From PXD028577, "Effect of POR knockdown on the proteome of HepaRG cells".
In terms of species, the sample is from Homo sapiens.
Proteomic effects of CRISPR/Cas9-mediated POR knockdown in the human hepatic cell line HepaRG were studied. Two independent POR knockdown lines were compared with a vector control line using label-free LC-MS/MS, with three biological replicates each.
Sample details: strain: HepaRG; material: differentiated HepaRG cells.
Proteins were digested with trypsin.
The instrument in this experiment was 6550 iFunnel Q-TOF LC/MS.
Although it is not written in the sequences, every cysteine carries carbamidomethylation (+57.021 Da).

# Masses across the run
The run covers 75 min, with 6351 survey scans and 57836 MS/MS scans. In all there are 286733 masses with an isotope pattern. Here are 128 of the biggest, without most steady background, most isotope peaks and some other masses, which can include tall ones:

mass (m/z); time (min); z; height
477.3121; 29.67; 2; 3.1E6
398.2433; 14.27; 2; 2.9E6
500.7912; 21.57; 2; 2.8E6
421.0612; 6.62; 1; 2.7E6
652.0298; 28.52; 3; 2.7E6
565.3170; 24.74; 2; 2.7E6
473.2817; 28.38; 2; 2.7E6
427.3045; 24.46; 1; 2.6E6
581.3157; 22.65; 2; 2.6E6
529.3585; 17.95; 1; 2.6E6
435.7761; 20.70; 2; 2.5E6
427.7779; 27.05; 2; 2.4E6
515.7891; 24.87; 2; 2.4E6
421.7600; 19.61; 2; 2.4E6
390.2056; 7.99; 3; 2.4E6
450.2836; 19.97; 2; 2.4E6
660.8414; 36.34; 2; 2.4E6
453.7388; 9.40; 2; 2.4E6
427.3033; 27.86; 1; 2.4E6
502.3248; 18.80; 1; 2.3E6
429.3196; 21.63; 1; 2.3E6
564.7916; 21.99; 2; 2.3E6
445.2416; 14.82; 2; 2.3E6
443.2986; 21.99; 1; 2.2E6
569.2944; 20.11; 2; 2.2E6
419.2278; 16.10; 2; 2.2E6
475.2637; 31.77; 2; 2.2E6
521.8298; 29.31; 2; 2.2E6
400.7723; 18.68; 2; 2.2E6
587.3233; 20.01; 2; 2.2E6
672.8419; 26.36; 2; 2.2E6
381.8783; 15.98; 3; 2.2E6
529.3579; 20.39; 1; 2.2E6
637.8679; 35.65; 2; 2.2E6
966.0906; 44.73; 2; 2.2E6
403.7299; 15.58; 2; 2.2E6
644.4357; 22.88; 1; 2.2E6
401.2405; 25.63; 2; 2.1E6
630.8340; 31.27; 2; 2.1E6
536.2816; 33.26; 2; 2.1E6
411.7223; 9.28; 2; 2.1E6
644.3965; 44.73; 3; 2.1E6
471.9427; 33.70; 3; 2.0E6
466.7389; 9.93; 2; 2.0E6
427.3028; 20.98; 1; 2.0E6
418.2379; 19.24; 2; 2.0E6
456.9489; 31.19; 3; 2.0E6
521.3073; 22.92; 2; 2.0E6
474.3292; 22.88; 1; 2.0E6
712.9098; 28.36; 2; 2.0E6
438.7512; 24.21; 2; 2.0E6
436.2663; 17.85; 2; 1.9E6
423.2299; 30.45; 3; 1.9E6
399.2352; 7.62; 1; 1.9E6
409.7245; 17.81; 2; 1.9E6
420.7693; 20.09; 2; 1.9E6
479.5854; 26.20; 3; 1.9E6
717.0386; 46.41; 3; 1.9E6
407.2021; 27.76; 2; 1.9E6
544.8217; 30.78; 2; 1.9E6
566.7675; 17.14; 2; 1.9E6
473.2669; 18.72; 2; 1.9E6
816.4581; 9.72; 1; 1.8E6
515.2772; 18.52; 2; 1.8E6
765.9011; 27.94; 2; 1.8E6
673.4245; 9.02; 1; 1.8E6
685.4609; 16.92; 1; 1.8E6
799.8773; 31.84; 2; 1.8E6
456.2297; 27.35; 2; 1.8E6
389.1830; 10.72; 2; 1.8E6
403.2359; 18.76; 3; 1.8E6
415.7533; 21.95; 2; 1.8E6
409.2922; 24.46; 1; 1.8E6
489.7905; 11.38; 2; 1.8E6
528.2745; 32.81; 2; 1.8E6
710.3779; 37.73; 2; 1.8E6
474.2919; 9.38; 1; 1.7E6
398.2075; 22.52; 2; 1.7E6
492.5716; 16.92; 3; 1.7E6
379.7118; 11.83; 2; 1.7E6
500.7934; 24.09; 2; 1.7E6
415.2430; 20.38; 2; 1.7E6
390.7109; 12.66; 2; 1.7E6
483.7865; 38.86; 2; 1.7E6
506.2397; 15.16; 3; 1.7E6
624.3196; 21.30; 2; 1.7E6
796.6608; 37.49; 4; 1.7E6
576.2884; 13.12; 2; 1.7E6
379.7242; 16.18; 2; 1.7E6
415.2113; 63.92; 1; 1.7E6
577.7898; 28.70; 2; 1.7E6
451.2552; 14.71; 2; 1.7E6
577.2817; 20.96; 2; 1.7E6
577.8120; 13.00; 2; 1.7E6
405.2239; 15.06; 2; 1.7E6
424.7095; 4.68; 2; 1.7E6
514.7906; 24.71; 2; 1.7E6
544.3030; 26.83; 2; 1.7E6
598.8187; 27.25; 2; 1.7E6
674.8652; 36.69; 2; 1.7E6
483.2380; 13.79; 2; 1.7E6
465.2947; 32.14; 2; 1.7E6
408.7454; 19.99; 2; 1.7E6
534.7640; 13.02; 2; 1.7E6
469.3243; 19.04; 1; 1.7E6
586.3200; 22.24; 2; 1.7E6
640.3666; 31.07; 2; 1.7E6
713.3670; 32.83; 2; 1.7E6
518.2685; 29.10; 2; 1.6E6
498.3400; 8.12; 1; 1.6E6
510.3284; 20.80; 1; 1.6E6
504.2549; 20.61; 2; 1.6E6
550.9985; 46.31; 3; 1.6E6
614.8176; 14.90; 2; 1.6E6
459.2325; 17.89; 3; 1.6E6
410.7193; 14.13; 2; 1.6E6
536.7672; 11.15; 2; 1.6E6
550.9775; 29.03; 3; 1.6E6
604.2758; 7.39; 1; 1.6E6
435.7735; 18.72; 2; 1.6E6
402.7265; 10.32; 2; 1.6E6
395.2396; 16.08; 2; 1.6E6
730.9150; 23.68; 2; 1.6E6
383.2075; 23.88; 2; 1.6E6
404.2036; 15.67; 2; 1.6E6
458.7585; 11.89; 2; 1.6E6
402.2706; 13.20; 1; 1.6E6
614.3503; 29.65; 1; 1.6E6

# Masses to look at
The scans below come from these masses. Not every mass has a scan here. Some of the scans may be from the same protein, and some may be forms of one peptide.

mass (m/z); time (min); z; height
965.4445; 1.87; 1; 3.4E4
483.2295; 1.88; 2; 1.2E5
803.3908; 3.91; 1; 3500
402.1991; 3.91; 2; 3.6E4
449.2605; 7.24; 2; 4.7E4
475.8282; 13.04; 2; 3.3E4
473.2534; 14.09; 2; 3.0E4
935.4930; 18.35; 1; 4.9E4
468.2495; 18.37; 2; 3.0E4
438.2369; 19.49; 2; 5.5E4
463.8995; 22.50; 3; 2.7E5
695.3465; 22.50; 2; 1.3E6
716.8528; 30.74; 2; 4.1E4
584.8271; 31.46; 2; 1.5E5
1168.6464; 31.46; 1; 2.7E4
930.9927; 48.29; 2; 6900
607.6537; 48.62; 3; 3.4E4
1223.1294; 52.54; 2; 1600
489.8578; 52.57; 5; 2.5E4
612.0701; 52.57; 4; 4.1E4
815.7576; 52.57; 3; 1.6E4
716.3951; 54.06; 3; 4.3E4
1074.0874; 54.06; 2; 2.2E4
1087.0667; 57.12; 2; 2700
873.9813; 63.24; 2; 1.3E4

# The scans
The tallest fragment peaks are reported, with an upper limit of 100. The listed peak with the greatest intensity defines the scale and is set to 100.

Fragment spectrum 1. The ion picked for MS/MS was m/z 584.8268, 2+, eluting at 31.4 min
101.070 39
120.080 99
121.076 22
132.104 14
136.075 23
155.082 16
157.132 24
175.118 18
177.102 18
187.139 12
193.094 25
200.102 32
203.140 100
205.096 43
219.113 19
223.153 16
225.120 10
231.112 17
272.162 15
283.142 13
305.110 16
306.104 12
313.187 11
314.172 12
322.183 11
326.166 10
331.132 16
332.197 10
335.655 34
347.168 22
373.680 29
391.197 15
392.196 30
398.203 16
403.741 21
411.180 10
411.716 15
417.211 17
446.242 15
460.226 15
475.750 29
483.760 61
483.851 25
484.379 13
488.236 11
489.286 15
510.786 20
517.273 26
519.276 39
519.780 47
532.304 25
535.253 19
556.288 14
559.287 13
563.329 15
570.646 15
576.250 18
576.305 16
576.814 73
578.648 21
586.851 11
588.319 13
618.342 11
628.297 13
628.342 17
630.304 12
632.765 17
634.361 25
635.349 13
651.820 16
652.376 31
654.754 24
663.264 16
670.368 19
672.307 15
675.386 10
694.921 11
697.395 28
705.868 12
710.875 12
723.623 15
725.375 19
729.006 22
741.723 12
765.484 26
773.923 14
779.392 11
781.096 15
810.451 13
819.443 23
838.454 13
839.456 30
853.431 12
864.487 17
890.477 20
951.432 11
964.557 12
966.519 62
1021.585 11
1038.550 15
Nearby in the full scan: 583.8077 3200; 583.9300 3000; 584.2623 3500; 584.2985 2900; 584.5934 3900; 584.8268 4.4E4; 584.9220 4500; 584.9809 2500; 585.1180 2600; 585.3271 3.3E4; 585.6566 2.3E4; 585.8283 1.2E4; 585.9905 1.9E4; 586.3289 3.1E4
Likeliest peptide: FGAQLAHIQAL
Chance of being right: 99%
From: Keratin, type I cytoskeletal 19 (KRT19, P08727) (or a close relative)
Peak assignments: immonium Q at 101.07, immonium F at 120.08, y(1) at 132.10, a(2) at 177.10, y(2) at 203.14, b(2) at 205.10, y(3)-H2O at 313.19, y(3)-NH3 at 314.17, b(9)^2 at 483.76, b(5) at 517.27, b(10)^2 at 519.28, b(10)^2 iso1 at 519.78, precursor-NH3^2 at 576.31, b(6) at 588.32, y(6)-NH3 at 635.35, y(6) at 652.38, b(7) at 725.38, b(8) at 838.45, y(9) at 964.56, b(9) at 966.52, y(10) at 1021.59

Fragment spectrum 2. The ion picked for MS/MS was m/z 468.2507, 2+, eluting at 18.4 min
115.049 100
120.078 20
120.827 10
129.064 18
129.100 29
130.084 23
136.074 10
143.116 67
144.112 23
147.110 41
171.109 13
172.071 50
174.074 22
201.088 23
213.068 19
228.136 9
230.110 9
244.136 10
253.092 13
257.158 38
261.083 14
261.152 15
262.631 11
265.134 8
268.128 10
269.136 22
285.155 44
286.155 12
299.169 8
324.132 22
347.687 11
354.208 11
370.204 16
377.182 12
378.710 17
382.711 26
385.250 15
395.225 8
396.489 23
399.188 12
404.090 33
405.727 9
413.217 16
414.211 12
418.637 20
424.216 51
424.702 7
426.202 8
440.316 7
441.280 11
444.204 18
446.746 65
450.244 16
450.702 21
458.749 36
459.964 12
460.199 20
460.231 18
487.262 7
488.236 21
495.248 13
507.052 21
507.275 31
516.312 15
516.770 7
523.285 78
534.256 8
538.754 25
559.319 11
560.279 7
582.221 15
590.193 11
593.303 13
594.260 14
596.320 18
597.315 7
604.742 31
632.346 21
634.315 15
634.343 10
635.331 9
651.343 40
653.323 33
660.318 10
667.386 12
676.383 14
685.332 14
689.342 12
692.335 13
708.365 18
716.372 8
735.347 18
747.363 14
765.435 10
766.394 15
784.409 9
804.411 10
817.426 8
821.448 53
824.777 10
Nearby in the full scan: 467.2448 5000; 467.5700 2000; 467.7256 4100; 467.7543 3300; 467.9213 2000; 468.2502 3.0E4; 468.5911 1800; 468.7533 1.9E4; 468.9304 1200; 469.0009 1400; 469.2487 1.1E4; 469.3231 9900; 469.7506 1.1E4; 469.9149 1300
Likeliest peptide: (carb)-AGLQVYNK
Chance of being right: 90%
From: CD59 glycoprotein (CD59, P13987)
Peak assignments: b(1) at 115.05, y(1)-NH3 at 130.08, immonium Y at 136.07, y(1) at 147.11, b(2) at 172.07, a(3) at 257.16, y(2) at 261.15, b(3) at 285.16, int(GLQ) at 299.17, int(VYN) at 377.18, y(6)^2 at 382.71, b(4) at 413.22, y(3) at 424.22, b(5)-NH3 at 495.25, y(4) at 523.29, y(5)-NH3 at 634.32, y(5) at 651.34, y(7)-NH3 at 804.41, y(7) at 821.45

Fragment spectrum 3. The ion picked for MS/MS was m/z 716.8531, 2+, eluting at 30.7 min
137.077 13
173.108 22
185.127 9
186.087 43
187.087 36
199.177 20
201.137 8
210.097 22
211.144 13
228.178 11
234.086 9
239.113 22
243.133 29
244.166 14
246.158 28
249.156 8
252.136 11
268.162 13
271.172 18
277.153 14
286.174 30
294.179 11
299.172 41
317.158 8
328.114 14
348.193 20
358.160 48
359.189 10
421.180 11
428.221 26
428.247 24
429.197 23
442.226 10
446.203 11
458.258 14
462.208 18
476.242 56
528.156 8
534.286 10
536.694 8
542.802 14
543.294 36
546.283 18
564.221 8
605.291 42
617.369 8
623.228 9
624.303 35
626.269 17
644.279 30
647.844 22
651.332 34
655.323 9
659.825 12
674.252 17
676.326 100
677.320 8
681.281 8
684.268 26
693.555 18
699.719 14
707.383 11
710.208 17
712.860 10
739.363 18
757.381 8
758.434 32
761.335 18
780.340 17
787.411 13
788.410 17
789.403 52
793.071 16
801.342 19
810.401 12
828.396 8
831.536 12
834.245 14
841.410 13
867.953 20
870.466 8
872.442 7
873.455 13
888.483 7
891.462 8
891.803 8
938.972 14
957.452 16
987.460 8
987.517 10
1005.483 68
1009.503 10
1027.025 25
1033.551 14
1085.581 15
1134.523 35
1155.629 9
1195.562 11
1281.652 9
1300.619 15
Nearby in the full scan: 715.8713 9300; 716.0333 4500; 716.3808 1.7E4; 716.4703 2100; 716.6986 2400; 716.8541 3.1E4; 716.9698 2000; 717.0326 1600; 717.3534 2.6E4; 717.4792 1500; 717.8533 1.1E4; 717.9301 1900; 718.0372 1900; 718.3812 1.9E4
Likeliest peptide: (carb)-AALEDTLAETEAR
Chance of being right: 85%
From: Keratin, type I cytoskeletal 19 (KRT19, P08727) (or a close relative)
Peak assignments: b(2) at 186.09, y(2) at 246.16, a(3) at 271.17, int(TLA) at 286.17, b(3) at 299.17, int(LED) at 358.16, b(4) at 428.22, int(ALED) at 429.20, y(4) at 476.24, y(5) at 605.29, y(11)^2 at 624.30, b(6)-H2O at 626.27, b(6) at 644.28, y(12)^2 at 659.83, y(6) at 676.33, b(7)-H2O at 739.36, b(7) at 757.38, y(7) at 789.40, b(8)-H2O at 810.40, b(8) at 828.40, y(8)-H2O at 872.44, b(9) at 957.45, y(9)-H2O at 987.46, y(9) at 1005.48, y(10) at 1134.52, y(12)-H2O at 1300.62

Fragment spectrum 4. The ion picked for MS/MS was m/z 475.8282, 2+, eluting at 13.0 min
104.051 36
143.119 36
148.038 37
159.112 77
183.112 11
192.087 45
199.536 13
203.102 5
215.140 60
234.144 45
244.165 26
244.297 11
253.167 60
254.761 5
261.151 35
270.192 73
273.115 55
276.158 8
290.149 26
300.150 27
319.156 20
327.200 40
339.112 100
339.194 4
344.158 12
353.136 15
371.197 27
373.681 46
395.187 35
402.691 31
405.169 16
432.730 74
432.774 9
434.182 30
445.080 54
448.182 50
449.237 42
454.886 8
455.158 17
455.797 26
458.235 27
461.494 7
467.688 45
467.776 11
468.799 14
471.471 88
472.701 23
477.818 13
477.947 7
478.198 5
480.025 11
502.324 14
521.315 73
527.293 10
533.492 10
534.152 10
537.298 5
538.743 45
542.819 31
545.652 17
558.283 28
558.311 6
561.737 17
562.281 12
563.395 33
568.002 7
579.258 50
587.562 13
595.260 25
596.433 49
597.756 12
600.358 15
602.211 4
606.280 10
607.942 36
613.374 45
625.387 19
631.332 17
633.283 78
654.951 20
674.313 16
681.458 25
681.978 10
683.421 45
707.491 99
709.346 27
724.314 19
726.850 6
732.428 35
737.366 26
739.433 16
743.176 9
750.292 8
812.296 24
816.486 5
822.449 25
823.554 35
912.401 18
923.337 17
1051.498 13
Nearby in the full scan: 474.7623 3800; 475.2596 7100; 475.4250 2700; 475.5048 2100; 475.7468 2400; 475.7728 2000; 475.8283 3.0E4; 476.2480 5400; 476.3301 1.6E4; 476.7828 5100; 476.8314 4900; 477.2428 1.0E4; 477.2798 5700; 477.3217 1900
Likeliest peptide: LRIVKPPK
Chance of being right: 60%
From: Forkhead box protein R1 (FOXR1, Q6PIV2), if the peptide is right
Peak assignments: y(2) at 244.17, b(2)-NH3 at 253.17, b(2) at 270.19, y(6) at 681.46, b(6) at 707.49

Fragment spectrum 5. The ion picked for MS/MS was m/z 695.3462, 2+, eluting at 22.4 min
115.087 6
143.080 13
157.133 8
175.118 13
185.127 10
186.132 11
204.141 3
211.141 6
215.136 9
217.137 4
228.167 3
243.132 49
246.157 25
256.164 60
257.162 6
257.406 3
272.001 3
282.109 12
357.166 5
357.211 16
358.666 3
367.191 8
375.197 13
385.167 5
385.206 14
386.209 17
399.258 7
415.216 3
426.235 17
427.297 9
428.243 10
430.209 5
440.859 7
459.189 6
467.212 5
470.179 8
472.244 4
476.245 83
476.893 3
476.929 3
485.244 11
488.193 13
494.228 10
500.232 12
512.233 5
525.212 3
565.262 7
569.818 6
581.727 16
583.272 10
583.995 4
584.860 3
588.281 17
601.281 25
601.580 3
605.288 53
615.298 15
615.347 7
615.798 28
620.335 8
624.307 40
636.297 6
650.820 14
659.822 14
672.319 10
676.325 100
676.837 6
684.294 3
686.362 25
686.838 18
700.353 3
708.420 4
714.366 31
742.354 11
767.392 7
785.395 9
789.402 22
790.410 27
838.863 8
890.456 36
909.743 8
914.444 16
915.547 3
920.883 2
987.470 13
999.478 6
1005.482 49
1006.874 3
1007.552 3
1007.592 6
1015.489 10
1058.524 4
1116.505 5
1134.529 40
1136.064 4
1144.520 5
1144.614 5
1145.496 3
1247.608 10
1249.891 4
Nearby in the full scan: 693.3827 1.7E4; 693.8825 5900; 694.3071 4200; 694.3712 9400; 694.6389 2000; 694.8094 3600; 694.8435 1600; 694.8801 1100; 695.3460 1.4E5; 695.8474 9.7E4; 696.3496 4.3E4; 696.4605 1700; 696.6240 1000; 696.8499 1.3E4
Compared with scan 3, the neutral mass is about 43.01 Da lighter. Shared peaks include scan 3's y(4), y(5), y(6), y(7), y(9), y(10), y(11)^2 and y(12)^2. Shifted by that mass: scan 3's b(3) to 256.16, b(4) to 385.21, b(7) to 714.37, b(8) to 785.40, b(9) to 914.44.
Likeliest peptide: AALEDTLAETEAR
Chance of being right: 99%
From: Keratin, type I cytoskeletal 19 (KRT19, P08727) (or a close relative)
Peak assignments: a(2) at 115.09, b(2) at 143.08, int(AL-CO) at 157.13, y(1) at 175.12, int(AL) at 185.13, a(3) at 228.17, int(LE) at 243.13, y(2) at 246.16, b(3) at 256.16, a(4) at 357.21, y(3) at 375.20, b(4) at 385.21, int(TLAE) at 415.22, y(4) at 476.25, b(5) at 500.23, b(6)-H2O at 583.27, b(6) at 601.28, y(5) at 605.29, y(11)-H2O^2 at 615.30, y(11)-NH3^2 at 615.80, y(11)^2 at 624.31, y(12)-H2O^2 at 650.82, y(12)^2 at 659.82, y(6) at 676.33, precursor-NH3^2 at 686.84, b(7) at 714.37, b(8)-H2O at 767.39, b(8) at 785.40, y(7) at 789.40, y(8) at 890.46, b(9) at 914.44, y(9)-H2O at 987.47, y(9) at 1005.48, b(10) at 1015.49, y(10)-H2O at 1116.51, y(10) at 1134.53, y(11) at 1247.61

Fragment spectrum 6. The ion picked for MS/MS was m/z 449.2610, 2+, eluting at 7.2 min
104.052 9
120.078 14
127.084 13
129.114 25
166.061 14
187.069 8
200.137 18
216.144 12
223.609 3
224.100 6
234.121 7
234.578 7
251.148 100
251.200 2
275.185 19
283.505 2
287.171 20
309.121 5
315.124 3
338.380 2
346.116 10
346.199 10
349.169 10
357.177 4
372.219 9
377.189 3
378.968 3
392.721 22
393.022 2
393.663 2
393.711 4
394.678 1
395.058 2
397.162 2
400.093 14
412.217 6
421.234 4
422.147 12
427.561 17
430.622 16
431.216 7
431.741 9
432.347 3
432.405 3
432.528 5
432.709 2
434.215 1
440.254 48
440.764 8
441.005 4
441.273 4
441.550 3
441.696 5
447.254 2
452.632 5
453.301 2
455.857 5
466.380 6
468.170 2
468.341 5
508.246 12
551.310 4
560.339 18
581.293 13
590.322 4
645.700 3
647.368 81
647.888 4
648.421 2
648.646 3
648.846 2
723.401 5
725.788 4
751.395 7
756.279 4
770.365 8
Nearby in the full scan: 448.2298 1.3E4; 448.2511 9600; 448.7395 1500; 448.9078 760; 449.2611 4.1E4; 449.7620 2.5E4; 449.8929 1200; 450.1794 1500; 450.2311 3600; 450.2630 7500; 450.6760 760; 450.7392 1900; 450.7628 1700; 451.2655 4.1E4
Likeliest peptide: HLTVKGDK
Chance of being right: 60%
From: Zinc finger protein 519 (ZNF519, Q8TB69), if the peptide is right
Peak assignments: b(2) at 251.15, y(7)-NH3^2 at 372.22, precursor-H2O^2 at 440.25, y(4) at 447.25, y(6) at 647.37, b(7) at 751.40

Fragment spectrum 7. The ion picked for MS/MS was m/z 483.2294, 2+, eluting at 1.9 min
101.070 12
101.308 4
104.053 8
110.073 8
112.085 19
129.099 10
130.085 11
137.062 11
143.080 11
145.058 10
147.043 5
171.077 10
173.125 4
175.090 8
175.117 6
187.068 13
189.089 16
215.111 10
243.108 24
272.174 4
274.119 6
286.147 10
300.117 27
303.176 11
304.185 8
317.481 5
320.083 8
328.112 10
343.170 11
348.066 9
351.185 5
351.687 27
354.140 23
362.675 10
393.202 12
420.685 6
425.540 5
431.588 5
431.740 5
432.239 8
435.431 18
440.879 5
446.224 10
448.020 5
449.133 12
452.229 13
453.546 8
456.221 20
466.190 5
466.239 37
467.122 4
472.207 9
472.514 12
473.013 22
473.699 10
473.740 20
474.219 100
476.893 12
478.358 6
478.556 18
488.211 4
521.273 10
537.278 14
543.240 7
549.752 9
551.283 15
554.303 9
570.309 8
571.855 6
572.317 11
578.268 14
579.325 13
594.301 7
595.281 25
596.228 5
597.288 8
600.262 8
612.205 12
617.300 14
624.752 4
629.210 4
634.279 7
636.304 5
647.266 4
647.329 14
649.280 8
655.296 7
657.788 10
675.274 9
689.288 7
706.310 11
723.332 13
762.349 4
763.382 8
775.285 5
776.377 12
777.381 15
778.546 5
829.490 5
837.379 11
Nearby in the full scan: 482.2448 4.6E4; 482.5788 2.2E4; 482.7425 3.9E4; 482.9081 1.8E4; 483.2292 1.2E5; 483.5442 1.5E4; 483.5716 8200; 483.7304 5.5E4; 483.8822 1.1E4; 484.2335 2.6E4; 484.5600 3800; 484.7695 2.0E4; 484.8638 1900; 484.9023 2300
Likeliest peptide: QNQEYQR
Chance of being right: 90%
From: Keratin, type I cytoskeletal 19 (KRT19, P08727) (or a close relative)
Peak assignments: a(1) at 101.07, immonium R-NH3 at 112.09, y(1) at 175.12, a(2) at 215.11, b(2) at 243.11, y(2)-NH3 at 286.15, y(2) at 303.18, a(3) at 343.17, b(3)-NH3 at 354.14, y(3) at 466.24, precursor-H2O^2 at 474.22, y(4) at 595.28, y(5)-NH3 at 706.31, y(5) at 723.33, y(6) at 837.38

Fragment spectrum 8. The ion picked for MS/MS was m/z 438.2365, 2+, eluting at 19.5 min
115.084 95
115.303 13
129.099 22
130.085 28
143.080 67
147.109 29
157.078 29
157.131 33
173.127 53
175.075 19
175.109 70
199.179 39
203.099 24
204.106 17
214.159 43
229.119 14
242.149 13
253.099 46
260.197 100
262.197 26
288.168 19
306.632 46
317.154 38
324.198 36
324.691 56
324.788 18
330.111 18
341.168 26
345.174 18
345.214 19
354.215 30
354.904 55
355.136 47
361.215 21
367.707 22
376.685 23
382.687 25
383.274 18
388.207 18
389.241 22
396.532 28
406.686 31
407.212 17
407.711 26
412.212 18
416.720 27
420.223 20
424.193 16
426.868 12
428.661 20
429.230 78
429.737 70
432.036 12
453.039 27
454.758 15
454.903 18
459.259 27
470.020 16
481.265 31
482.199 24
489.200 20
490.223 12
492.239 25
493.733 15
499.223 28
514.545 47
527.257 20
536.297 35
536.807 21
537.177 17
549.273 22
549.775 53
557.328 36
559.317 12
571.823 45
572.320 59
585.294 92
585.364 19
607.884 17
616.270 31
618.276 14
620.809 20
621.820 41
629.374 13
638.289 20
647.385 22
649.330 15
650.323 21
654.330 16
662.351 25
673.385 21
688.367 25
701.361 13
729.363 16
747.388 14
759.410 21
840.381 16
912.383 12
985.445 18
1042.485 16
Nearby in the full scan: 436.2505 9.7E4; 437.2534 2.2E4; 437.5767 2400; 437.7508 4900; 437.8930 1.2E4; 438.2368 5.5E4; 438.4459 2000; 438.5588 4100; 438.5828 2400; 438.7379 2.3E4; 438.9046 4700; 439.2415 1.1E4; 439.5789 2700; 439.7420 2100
Likeliest peptide: (carb)-VALECIK
Chance of being right: 40%
From: Golgi-specific brefeldin A-resistance guanine nucleotide exchange factor 1 (GBF1, Q92538), if the peptide is right
Peak assignments: y(1)-NH3 at 130.09, b(1) at 143.08, y(2) at 260.20, y(3) at 420.22, precursor-H2O^2 at 429.23, y(4) at 549.27, b(5) at 616.27, y(5) at 662.35, a(6) at 701.36, b(6) at 729.36

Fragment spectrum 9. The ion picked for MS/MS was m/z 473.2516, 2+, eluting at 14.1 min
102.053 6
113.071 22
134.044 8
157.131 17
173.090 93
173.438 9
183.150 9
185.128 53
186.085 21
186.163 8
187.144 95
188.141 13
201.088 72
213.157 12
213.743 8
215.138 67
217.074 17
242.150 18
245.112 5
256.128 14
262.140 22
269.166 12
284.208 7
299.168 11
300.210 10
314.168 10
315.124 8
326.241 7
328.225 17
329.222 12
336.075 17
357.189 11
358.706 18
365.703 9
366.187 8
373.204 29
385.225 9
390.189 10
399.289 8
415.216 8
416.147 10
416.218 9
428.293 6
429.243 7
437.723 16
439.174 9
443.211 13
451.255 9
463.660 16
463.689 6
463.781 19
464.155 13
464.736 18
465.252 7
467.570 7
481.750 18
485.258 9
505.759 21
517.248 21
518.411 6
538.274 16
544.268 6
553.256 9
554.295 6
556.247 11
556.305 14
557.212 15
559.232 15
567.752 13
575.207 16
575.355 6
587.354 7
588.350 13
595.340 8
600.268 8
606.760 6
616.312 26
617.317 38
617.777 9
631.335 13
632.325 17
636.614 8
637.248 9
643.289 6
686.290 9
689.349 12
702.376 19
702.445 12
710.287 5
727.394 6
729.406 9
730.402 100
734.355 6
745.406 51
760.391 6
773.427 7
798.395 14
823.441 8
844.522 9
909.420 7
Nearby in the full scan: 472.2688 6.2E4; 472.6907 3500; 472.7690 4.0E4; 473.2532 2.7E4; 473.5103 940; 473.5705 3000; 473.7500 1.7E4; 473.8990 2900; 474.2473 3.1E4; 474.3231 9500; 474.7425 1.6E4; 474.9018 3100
Likeliest peptide: AELEIQKD
Chance of being right: 90%
From: Adenine phosphoribosyltransferase (APRT, P07741)
Peak assignments: immonium E at 102.05, y(1) at 134.04, a(2) at 173.09, b(2) at 201.09, y(2)-NH3 at 245.11, y(2) at 262.14, b(3) at 314.17, y(6)^2 at 373.20, a(4) at 415.22, y(7)^2 at 437.72, b(4) at 443.21, precursor-NH3^2 at 464.74, int(ELEI) at 485.26, b(5) at 556.31, y(5) at 632.33, y(6)-H2O at 727.39, y(6) at 745.41

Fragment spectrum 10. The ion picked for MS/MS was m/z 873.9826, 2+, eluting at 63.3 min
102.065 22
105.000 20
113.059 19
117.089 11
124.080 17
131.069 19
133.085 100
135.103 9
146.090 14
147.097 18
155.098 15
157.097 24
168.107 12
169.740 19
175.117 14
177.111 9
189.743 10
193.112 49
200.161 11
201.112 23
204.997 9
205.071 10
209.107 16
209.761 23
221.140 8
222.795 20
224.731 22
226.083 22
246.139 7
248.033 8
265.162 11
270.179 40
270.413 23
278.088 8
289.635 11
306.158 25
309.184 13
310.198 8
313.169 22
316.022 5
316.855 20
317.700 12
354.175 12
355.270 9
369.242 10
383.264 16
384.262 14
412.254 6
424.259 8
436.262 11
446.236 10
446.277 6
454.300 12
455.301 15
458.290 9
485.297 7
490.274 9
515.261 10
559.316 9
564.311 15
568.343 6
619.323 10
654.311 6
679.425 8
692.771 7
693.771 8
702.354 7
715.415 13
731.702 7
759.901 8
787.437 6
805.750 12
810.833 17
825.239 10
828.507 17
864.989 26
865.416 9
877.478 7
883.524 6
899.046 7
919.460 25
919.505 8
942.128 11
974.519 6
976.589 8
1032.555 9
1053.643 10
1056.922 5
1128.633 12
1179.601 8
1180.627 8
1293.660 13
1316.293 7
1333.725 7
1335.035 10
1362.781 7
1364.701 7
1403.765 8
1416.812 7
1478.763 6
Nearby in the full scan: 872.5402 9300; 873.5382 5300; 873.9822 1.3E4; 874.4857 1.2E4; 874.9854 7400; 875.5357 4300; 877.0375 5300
Likeliest peptide: (carb)-ILLANFLAQTEALMR
Chance of being right: 90%
From: Glucose-6-phosphate isomerase (GPI, P06744)
Peak assignments: b(1) at 157.10, y(1) at 175.12, b(2) at 270.18, y(2) at 306.16, a(3) at 355.27, b(3) at 383.26, int(LLAN) at 412.25, int(LANF) at 446.24, b(4) at 454.30, y(4) at 490.27, b(5) at 568.34, y(5) at 619.32, y(6)-H2O at 702.35, b(6) at 715.42, y(14)-NH3^2 at 787.44, b(7) at 828.51, precursor-H2O^2 at 864.99, y(8) at 919.46, y(9) at 1032.56, b(10) at 1128.63, y(10) at 1179.60, y(11) at 1293.66, y(12) at 1364.70

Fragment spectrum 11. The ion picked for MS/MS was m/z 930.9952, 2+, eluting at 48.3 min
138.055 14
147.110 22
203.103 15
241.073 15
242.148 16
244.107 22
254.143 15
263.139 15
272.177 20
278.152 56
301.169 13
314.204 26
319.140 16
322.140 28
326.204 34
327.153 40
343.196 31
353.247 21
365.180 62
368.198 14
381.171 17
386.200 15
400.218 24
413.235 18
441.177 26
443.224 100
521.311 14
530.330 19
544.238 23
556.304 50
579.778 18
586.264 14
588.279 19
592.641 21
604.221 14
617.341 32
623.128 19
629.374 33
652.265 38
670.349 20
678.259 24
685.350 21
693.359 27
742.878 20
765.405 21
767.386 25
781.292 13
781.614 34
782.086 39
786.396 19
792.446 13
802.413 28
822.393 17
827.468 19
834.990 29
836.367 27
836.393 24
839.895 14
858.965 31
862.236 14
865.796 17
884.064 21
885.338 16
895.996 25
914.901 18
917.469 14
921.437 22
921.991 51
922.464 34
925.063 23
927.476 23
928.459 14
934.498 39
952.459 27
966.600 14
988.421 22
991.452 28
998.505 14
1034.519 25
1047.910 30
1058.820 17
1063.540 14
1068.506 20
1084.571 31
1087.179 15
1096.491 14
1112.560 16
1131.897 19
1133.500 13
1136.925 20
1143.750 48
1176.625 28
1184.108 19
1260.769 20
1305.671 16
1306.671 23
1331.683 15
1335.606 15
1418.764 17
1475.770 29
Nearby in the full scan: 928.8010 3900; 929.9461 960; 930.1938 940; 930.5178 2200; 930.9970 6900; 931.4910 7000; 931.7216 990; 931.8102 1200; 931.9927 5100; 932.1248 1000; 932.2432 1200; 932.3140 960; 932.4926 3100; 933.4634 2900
Likeliest peptide: (carb)-TLQGLEIELQSQLSMK
Chance of being right: 80%
Not ruled out: (carb)-TIQGLEIELQSQLSMK (confidence 10%)
From: Keratin, type I cytoskeletal 19 (KRT19, P08727) (or a close relative)
Peak assignments, taking the likeliest candidate: y(1) at 147.11, y(2) at 278.15, y(3) at 365.18, b(3) at 386.20, int(GLEI) at 413.24, b(4) at 443.22, b(5) at 556.30, b(6) at 685.35, y(6) at 693.36, y(14)^2 at 802.41, y(15)^2 at 858.97, y(8)-NH3 at 917.47, precursor-H2O^2 at 921.99, precursor-NH3^2 at 922.46, b(8) at 927.48, y(8) at 934.50, y(9) at 1063.54, y(10) at 1176.63, y(11) at 1305.67, y(11) iso1 at 1306.67, y(12) at 1418.76, y(13) at 1475.77

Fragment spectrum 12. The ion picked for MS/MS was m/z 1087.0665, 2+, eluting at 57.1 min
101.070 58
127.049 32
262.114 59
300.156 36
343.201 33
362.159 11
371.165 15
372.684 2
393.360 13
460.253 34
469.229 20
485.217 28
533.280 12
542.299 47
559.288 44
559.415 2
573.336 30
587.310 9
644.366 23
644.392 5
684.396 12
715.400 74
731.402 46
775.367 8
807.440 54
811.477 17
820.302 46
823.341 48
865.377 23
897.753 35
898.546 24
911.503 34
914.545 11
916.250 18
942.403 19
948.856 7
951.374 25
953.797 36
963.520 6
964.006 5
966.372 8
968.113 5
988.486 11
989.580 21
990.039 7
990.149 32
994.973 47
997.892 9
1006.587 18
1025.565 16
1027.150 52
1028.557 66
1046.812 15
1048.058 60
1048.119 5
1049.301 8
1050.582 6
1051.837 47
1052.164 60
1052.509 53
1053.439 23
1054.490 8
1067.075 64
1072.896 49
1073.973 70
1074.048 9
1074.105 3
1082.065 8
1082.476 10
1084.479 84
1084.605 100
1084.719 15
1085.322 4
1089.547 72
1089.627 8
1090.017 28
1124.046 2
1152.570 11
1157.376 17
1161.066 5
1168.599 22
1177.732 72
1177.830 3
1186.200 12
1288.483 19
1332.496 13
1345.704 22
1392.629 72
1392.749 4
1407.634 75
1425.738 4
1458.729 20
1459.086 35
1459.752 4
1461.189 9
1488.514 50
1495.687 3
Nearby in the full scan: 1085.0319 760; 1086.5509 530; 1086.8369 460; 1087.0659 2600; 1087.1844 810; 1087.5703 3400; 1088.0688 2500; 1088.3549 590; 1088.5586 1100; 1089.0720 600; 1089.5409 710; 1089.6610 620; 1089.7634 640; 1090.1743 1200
Likeliest peptide: not identified

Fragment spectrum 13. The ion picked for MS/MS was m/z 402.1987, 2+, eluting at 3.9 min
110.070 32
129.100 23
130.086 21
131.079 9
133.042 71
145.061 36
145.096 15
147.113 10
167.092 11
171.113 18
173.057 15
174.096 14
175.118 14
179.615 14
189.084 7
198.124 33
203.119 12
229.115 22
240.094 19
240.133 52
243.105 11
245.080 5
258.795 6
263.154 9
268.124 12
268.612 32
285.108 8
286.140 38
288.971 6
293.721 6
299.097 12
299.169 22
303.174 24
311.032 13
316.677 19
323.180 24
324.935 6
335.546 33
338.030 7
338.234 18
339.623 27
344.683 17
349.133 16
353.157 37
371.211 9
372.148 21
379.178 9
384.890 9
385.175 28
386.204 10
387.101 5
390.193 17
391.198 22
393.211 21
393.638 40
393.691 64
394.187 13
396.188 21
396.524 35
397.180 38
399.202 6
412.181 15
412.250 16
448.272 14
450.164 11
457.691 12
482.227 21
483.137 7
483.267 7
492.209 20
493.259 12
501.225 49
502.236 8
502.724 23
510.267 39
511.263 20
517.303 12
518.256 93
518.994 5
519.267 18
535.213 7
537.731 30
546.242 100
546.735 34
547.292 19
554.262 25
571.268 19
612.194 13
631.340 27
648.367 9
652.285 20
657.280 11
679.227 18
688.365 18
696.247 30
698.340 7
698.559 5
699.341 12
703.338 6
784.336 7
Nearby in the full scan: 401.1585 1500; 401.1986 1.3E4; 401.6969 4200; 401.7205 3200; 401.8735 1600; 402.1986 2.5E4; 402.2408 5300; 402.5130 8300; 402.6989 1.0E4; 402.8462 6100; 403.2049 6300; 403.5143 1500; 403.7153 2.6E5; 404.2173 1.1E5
Likeliest peptide: DGLQNEK
Chance of being right: 95%
From: Hydroxymethylglutaryl-CoA lyase, mitochondrial (HMGCL, P35914) (or a close relative)
Peak assignments: y(1)-NH3 at 130.09, a(2) at 145.06, y(1) at 147.11, b(2) at 173.06, b(3)-H2O at 268.12, b(3) at 286.14, int(GLQ) at 299.17, y(6)^2 at 344.68, int(QNE) at 372.15, y(3) at 390.19, precursor-NH3^2 at 393.69, b(4)-H2O at 396.19, b(4)-NH3 at 397.18, y(4)-NH3 at 501.23, y(4) at 518.26, y(5) at 631.34, b(6) at 657.28, y(6) at 688.37

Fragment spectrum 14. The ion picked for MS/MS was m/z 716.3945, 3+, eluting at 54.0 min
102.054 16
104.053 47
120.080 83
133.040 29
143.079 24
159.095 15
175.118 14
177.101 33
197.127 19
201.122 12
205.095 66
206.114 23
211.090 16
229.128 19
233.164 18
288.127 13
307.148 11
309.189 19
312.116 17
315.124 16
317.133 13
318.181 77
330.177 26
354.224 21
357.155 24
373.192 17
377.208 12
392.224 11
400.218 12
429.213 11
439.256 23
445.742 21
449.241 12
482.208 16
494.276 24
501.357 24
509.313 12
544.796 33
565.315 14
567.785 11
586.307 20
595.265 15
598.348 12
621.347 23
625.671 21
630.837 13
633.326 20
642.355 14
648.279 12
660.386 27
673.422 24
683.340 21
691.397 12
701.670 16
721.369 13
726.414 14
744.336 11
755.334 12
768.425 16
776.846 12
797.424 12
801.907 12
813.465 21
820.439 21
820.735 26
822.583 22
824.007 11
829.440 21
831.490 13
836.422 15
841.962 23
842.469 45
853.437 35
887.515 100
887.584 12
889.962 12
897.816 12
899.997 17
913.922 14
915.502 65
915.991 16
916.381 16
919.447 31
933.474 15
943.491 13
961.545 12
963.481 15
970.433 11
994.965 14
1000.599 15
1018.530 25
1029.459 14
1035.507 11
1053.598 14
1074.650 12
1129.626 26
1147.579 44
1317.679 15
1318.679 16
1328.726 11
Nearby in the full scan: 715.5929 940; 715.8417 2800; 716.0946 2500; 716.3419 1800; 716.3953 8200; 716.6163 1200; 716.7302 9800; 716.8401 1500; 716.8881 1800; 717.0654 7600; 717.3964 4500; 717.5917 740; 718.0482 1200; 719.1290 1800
Likeliest peptide: GFLFGPSLAQELGLGCVLIR
Chance of being right: 99%
From: Adenine phosphoribosyltransferase (APRT, P07741)
Peak assignments: immonium E at 102.05, immonium F at 120.08, y(1) at 175.12, a(2) at 177.10, b(2) at 205.10, b(3) at 318.18, int(CVL) at 373.19, int(SLAQ) at 400.22, y(10)^2 at 565.32, y(5) at 660.39, y(15)^2 at 813.47, y(16)^2 at 841.96, y(16)^2 iso1 at 842.47, y(8) at 887.52, y(17)^2 at 915.50, y(9) at 1000.60, b(10) at 1018.53, y(10) at 1129.63, b(11) at 1147.58, b(13) at 1317.68, b(13) iso1 at 1318.68, y(12) at 1328.73

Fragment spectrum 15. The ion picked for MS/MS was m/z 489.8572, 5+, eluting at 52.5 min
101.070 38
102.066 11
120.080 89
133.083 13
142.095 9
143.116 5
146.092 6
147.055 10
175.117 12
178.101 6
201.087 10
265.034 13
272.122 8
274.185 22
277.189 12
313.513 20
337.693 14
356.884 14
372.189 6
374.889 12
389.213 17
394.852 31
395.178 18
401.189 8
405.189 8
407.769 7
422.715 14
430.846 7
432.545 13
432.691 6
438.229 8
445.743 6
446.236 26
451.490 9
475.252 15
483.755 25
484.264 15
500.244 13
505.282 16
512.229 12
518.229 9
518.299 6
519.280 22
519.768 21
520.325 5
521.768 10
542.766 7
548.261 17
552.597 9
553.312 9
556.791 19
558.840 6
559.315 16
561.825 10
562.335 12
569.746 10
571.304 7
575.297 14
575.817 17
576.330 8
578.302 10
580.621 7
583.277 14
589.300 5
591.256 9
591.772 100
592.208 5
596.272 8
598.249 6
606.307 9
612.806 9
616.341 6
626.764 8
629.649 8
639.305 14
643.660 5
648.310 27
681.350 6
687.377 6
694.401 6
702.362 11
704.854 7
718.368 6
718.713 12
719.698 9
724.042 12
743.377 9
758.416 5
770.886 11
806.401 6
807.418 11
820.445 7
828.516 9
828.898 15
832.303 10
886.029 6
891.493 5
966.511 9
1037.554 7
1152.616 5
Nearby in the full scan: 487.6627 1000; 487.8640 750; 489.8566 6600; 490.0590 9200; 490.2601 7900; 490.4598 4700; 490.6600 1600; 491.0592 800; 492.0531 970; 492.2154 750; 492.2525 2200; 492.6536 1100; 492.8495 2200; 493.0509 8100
Compared with scan 1, the neutral mass is about 1276.61 Da heavier. Recurring here: scan 1's b(9), b(9)^2 and b(10)^2.
Likeliest peptide: FGAQLAHIQALISGIEAQLGDVR and a calcium ion in place of two protons (+37.947 Da), position not fixed by the fragments
Chance of being right: 90%
From: Keratin, type I cytoskeletal 19 (KRT19, P08727) (or a close relative)
Peak assignments: immonium Q at 101.07, immonium F at 120.08, y(1) at 175.12, int(GDV) at 272.12, y(2) at 274.19, y(3)-NH3 at 372.19, y(3) at 389.21, y(4) at 446.24, b(9)-NH3^2 at 475.25, b(9)^2 at 483.76, b(5)-NH3 at 500.24, b(10)^2 at 519.28, y(10)^2 at 548.26, y(5) at 559.32, b(11)^2 at 575.82, y(11)^2 at 591.77, y(12)-H2O^2 at 639.31, y(18)^3 at 643.66, y(12)^2 at 648.31, y(19)^3 at 681.35, y(6) at 687.38, y(13)^2 at 704.85, y(20)^3 at 724.04, y(7) at 758.42, b(8)-H2O at 820.45, b(9) at 966.51, b(10) at 1037.55

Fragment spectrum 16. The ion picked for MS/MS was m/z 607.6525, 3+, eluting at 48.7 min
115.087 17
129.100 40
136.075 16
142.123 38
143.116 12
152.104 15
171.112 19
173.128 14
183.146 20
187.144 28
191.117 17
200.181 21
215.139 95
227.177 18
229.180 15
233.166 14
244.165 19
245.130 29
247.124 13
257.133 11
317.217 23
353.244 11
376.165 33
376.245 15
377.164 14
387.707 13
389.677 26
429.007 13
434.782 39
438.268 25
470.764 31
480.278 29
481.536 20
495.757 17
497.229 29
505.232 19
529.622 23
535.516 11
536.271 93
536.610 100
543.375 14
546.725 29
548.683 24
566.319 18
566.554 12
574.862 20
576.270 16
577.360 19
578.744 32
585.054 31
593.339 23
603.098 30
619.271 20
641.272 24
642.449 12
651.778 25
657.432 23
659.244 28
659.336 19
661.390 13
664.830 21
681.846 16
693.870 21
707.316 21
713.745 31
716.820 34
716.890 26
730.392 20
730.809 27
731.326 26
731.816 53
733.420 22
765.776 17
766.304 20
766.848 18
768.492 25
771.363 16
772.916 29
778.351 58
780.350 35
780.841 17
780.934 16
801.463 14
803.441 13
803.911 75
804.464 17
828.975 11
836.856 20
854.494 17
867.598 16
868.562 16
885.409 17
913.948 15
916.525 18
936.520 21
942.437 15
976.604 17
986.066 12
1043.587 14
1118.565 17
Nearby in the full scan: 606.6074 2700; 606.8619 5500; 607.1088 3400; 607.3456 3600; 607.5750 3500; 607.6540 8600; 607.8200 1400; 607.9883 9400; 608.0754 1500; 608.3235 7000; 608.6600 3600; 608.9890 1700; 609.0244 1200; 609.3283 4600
Likeliest peptide: LTPFMLGALVAMYEHK
Chance of being right: 90%
From: Glucose-6-phosphate isomerase (GPI, P06744)
Peak assignments: y(1)-H2O at 129.10, immonium Y at 136.08, a(2) at 187.14, b(2) at 215.14, y(6)^2 at 389.68, y(8)^2 at 495.76, y(14)^3 at 536.27, y(14)^3 iso1 at 536.61, y(4) at 576.27, y(12)^2 at 681.85, y(5) at 707.32, y(6) at 778.35, y(14)^2 at 803.91, b(10) at 1043.59, y(10) at 1118.57

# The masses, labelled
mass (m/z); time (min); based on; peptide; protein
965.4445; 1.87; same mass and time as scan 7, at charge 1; QNQEYQR; KRT19 (or a close relative)
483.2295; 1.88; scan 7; QNQEYQR; KRT19 (or a close relative)
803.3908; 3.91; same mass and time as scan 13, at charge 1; DGLQNEK; HMGCL (or a close relative)
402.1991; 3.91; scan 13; DGLQNEK; HMGCL (or a close relative)
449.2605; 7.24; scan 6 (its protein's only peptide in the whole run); HLTVKGDK (uncertain); ZNF519, if the peptide is right (rests on one peptide)
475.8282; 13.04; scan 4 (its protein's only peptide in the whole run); LRIVKPPK (uncertain); FOXR1, if the peptide is right (rests on one peptide)
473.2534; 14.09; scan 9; AELEIQKD; APRT
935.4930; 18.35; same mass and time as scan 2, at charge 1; (carb)-AGLQVYNK; CD59
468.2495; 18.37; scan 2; (carb)-AGLQVYNK; CD59
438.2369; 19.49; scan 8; (carb)-VALECIK (only a guess); GBF1, if the peptide is right
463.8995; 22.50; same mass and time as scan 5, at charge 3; AALEDTLAETEAR; KRT19 (or a close relative)
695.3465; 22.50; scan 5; AALEDTLAETEAR; KRT19 (or a close relative)
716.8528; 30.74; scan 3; (carb)-AALEDTLAETEAR; KRT19 (or a close relative)
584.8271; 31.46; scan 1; FGAQLAHIQAL; KRT19 (or a close relative)
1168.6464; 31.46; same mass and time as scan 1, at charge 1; FGAQLAHIQAL; KRT19 (or a close relative)
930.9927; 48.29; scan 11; (carb)-TLQGLEIELQSQLSMK (I or L uncertain); KRT19 (or a close relative)
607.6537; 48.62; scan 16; LTPFMLGALVAMYEHK; GPI
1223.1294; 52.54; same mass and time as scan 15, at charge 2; FGAQLAHIQALISGIEAQLGDVR with a calcium ion in place of two protons (+37.947 Da) (unlocalised); KRT19 (or a close relative)
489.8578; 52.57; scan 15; FGAQLAHIQALISGIEAQLGDVR + a calcium ion in place of two protons (+37.947 Da) (site open); KRT19 (or a close relative)
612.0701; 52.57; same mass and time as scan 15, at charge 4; FGAQLAHIQALISGIEAQLGDVR, carrying a calcium ion in place of two protons (+37.947 Da) at an undetermined site; KRT19 (or a close relative)
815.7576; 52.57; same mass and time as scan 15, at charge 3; FGAQLAHIQALISGIEAQLGDVR + a calcium ion in place of two protons (+37.947 Da) (site open); KRT19 (or a close relative)
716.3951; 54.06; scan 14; GFLFGPSLAQELGLGCVLIR; APRT
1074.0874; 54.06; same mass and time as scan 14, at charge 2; GFLFGPSLAQELGLGCVLIR; APRT
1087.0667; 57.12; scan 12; unassigned; -
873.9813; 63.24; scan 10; (carb)-ILLANFLAQTEALMR; GPI

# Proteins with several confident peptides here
- Scans 1, 3, 5, 7, 11 and 15: 5 peptides of Keratin, type I cytoskeletal 19 (KRT19, P08727). These scans cover residues 302-353 and 359-365 of its 400 residues. 1 of the peptides could also come from a close relative.
- Scans 9 and 14: 2 peptides of Adenine phosphoribosyltransferase (APRT, P07741). These scans cover residues 68-87 and 108-115 of its 180 residues.
- Scans 10 and 16: 2 peptides of Glucose-6-phosphate isomerase (GPI, P06744). These scans cover residues 424-438 and 482-497 of its 558 residues.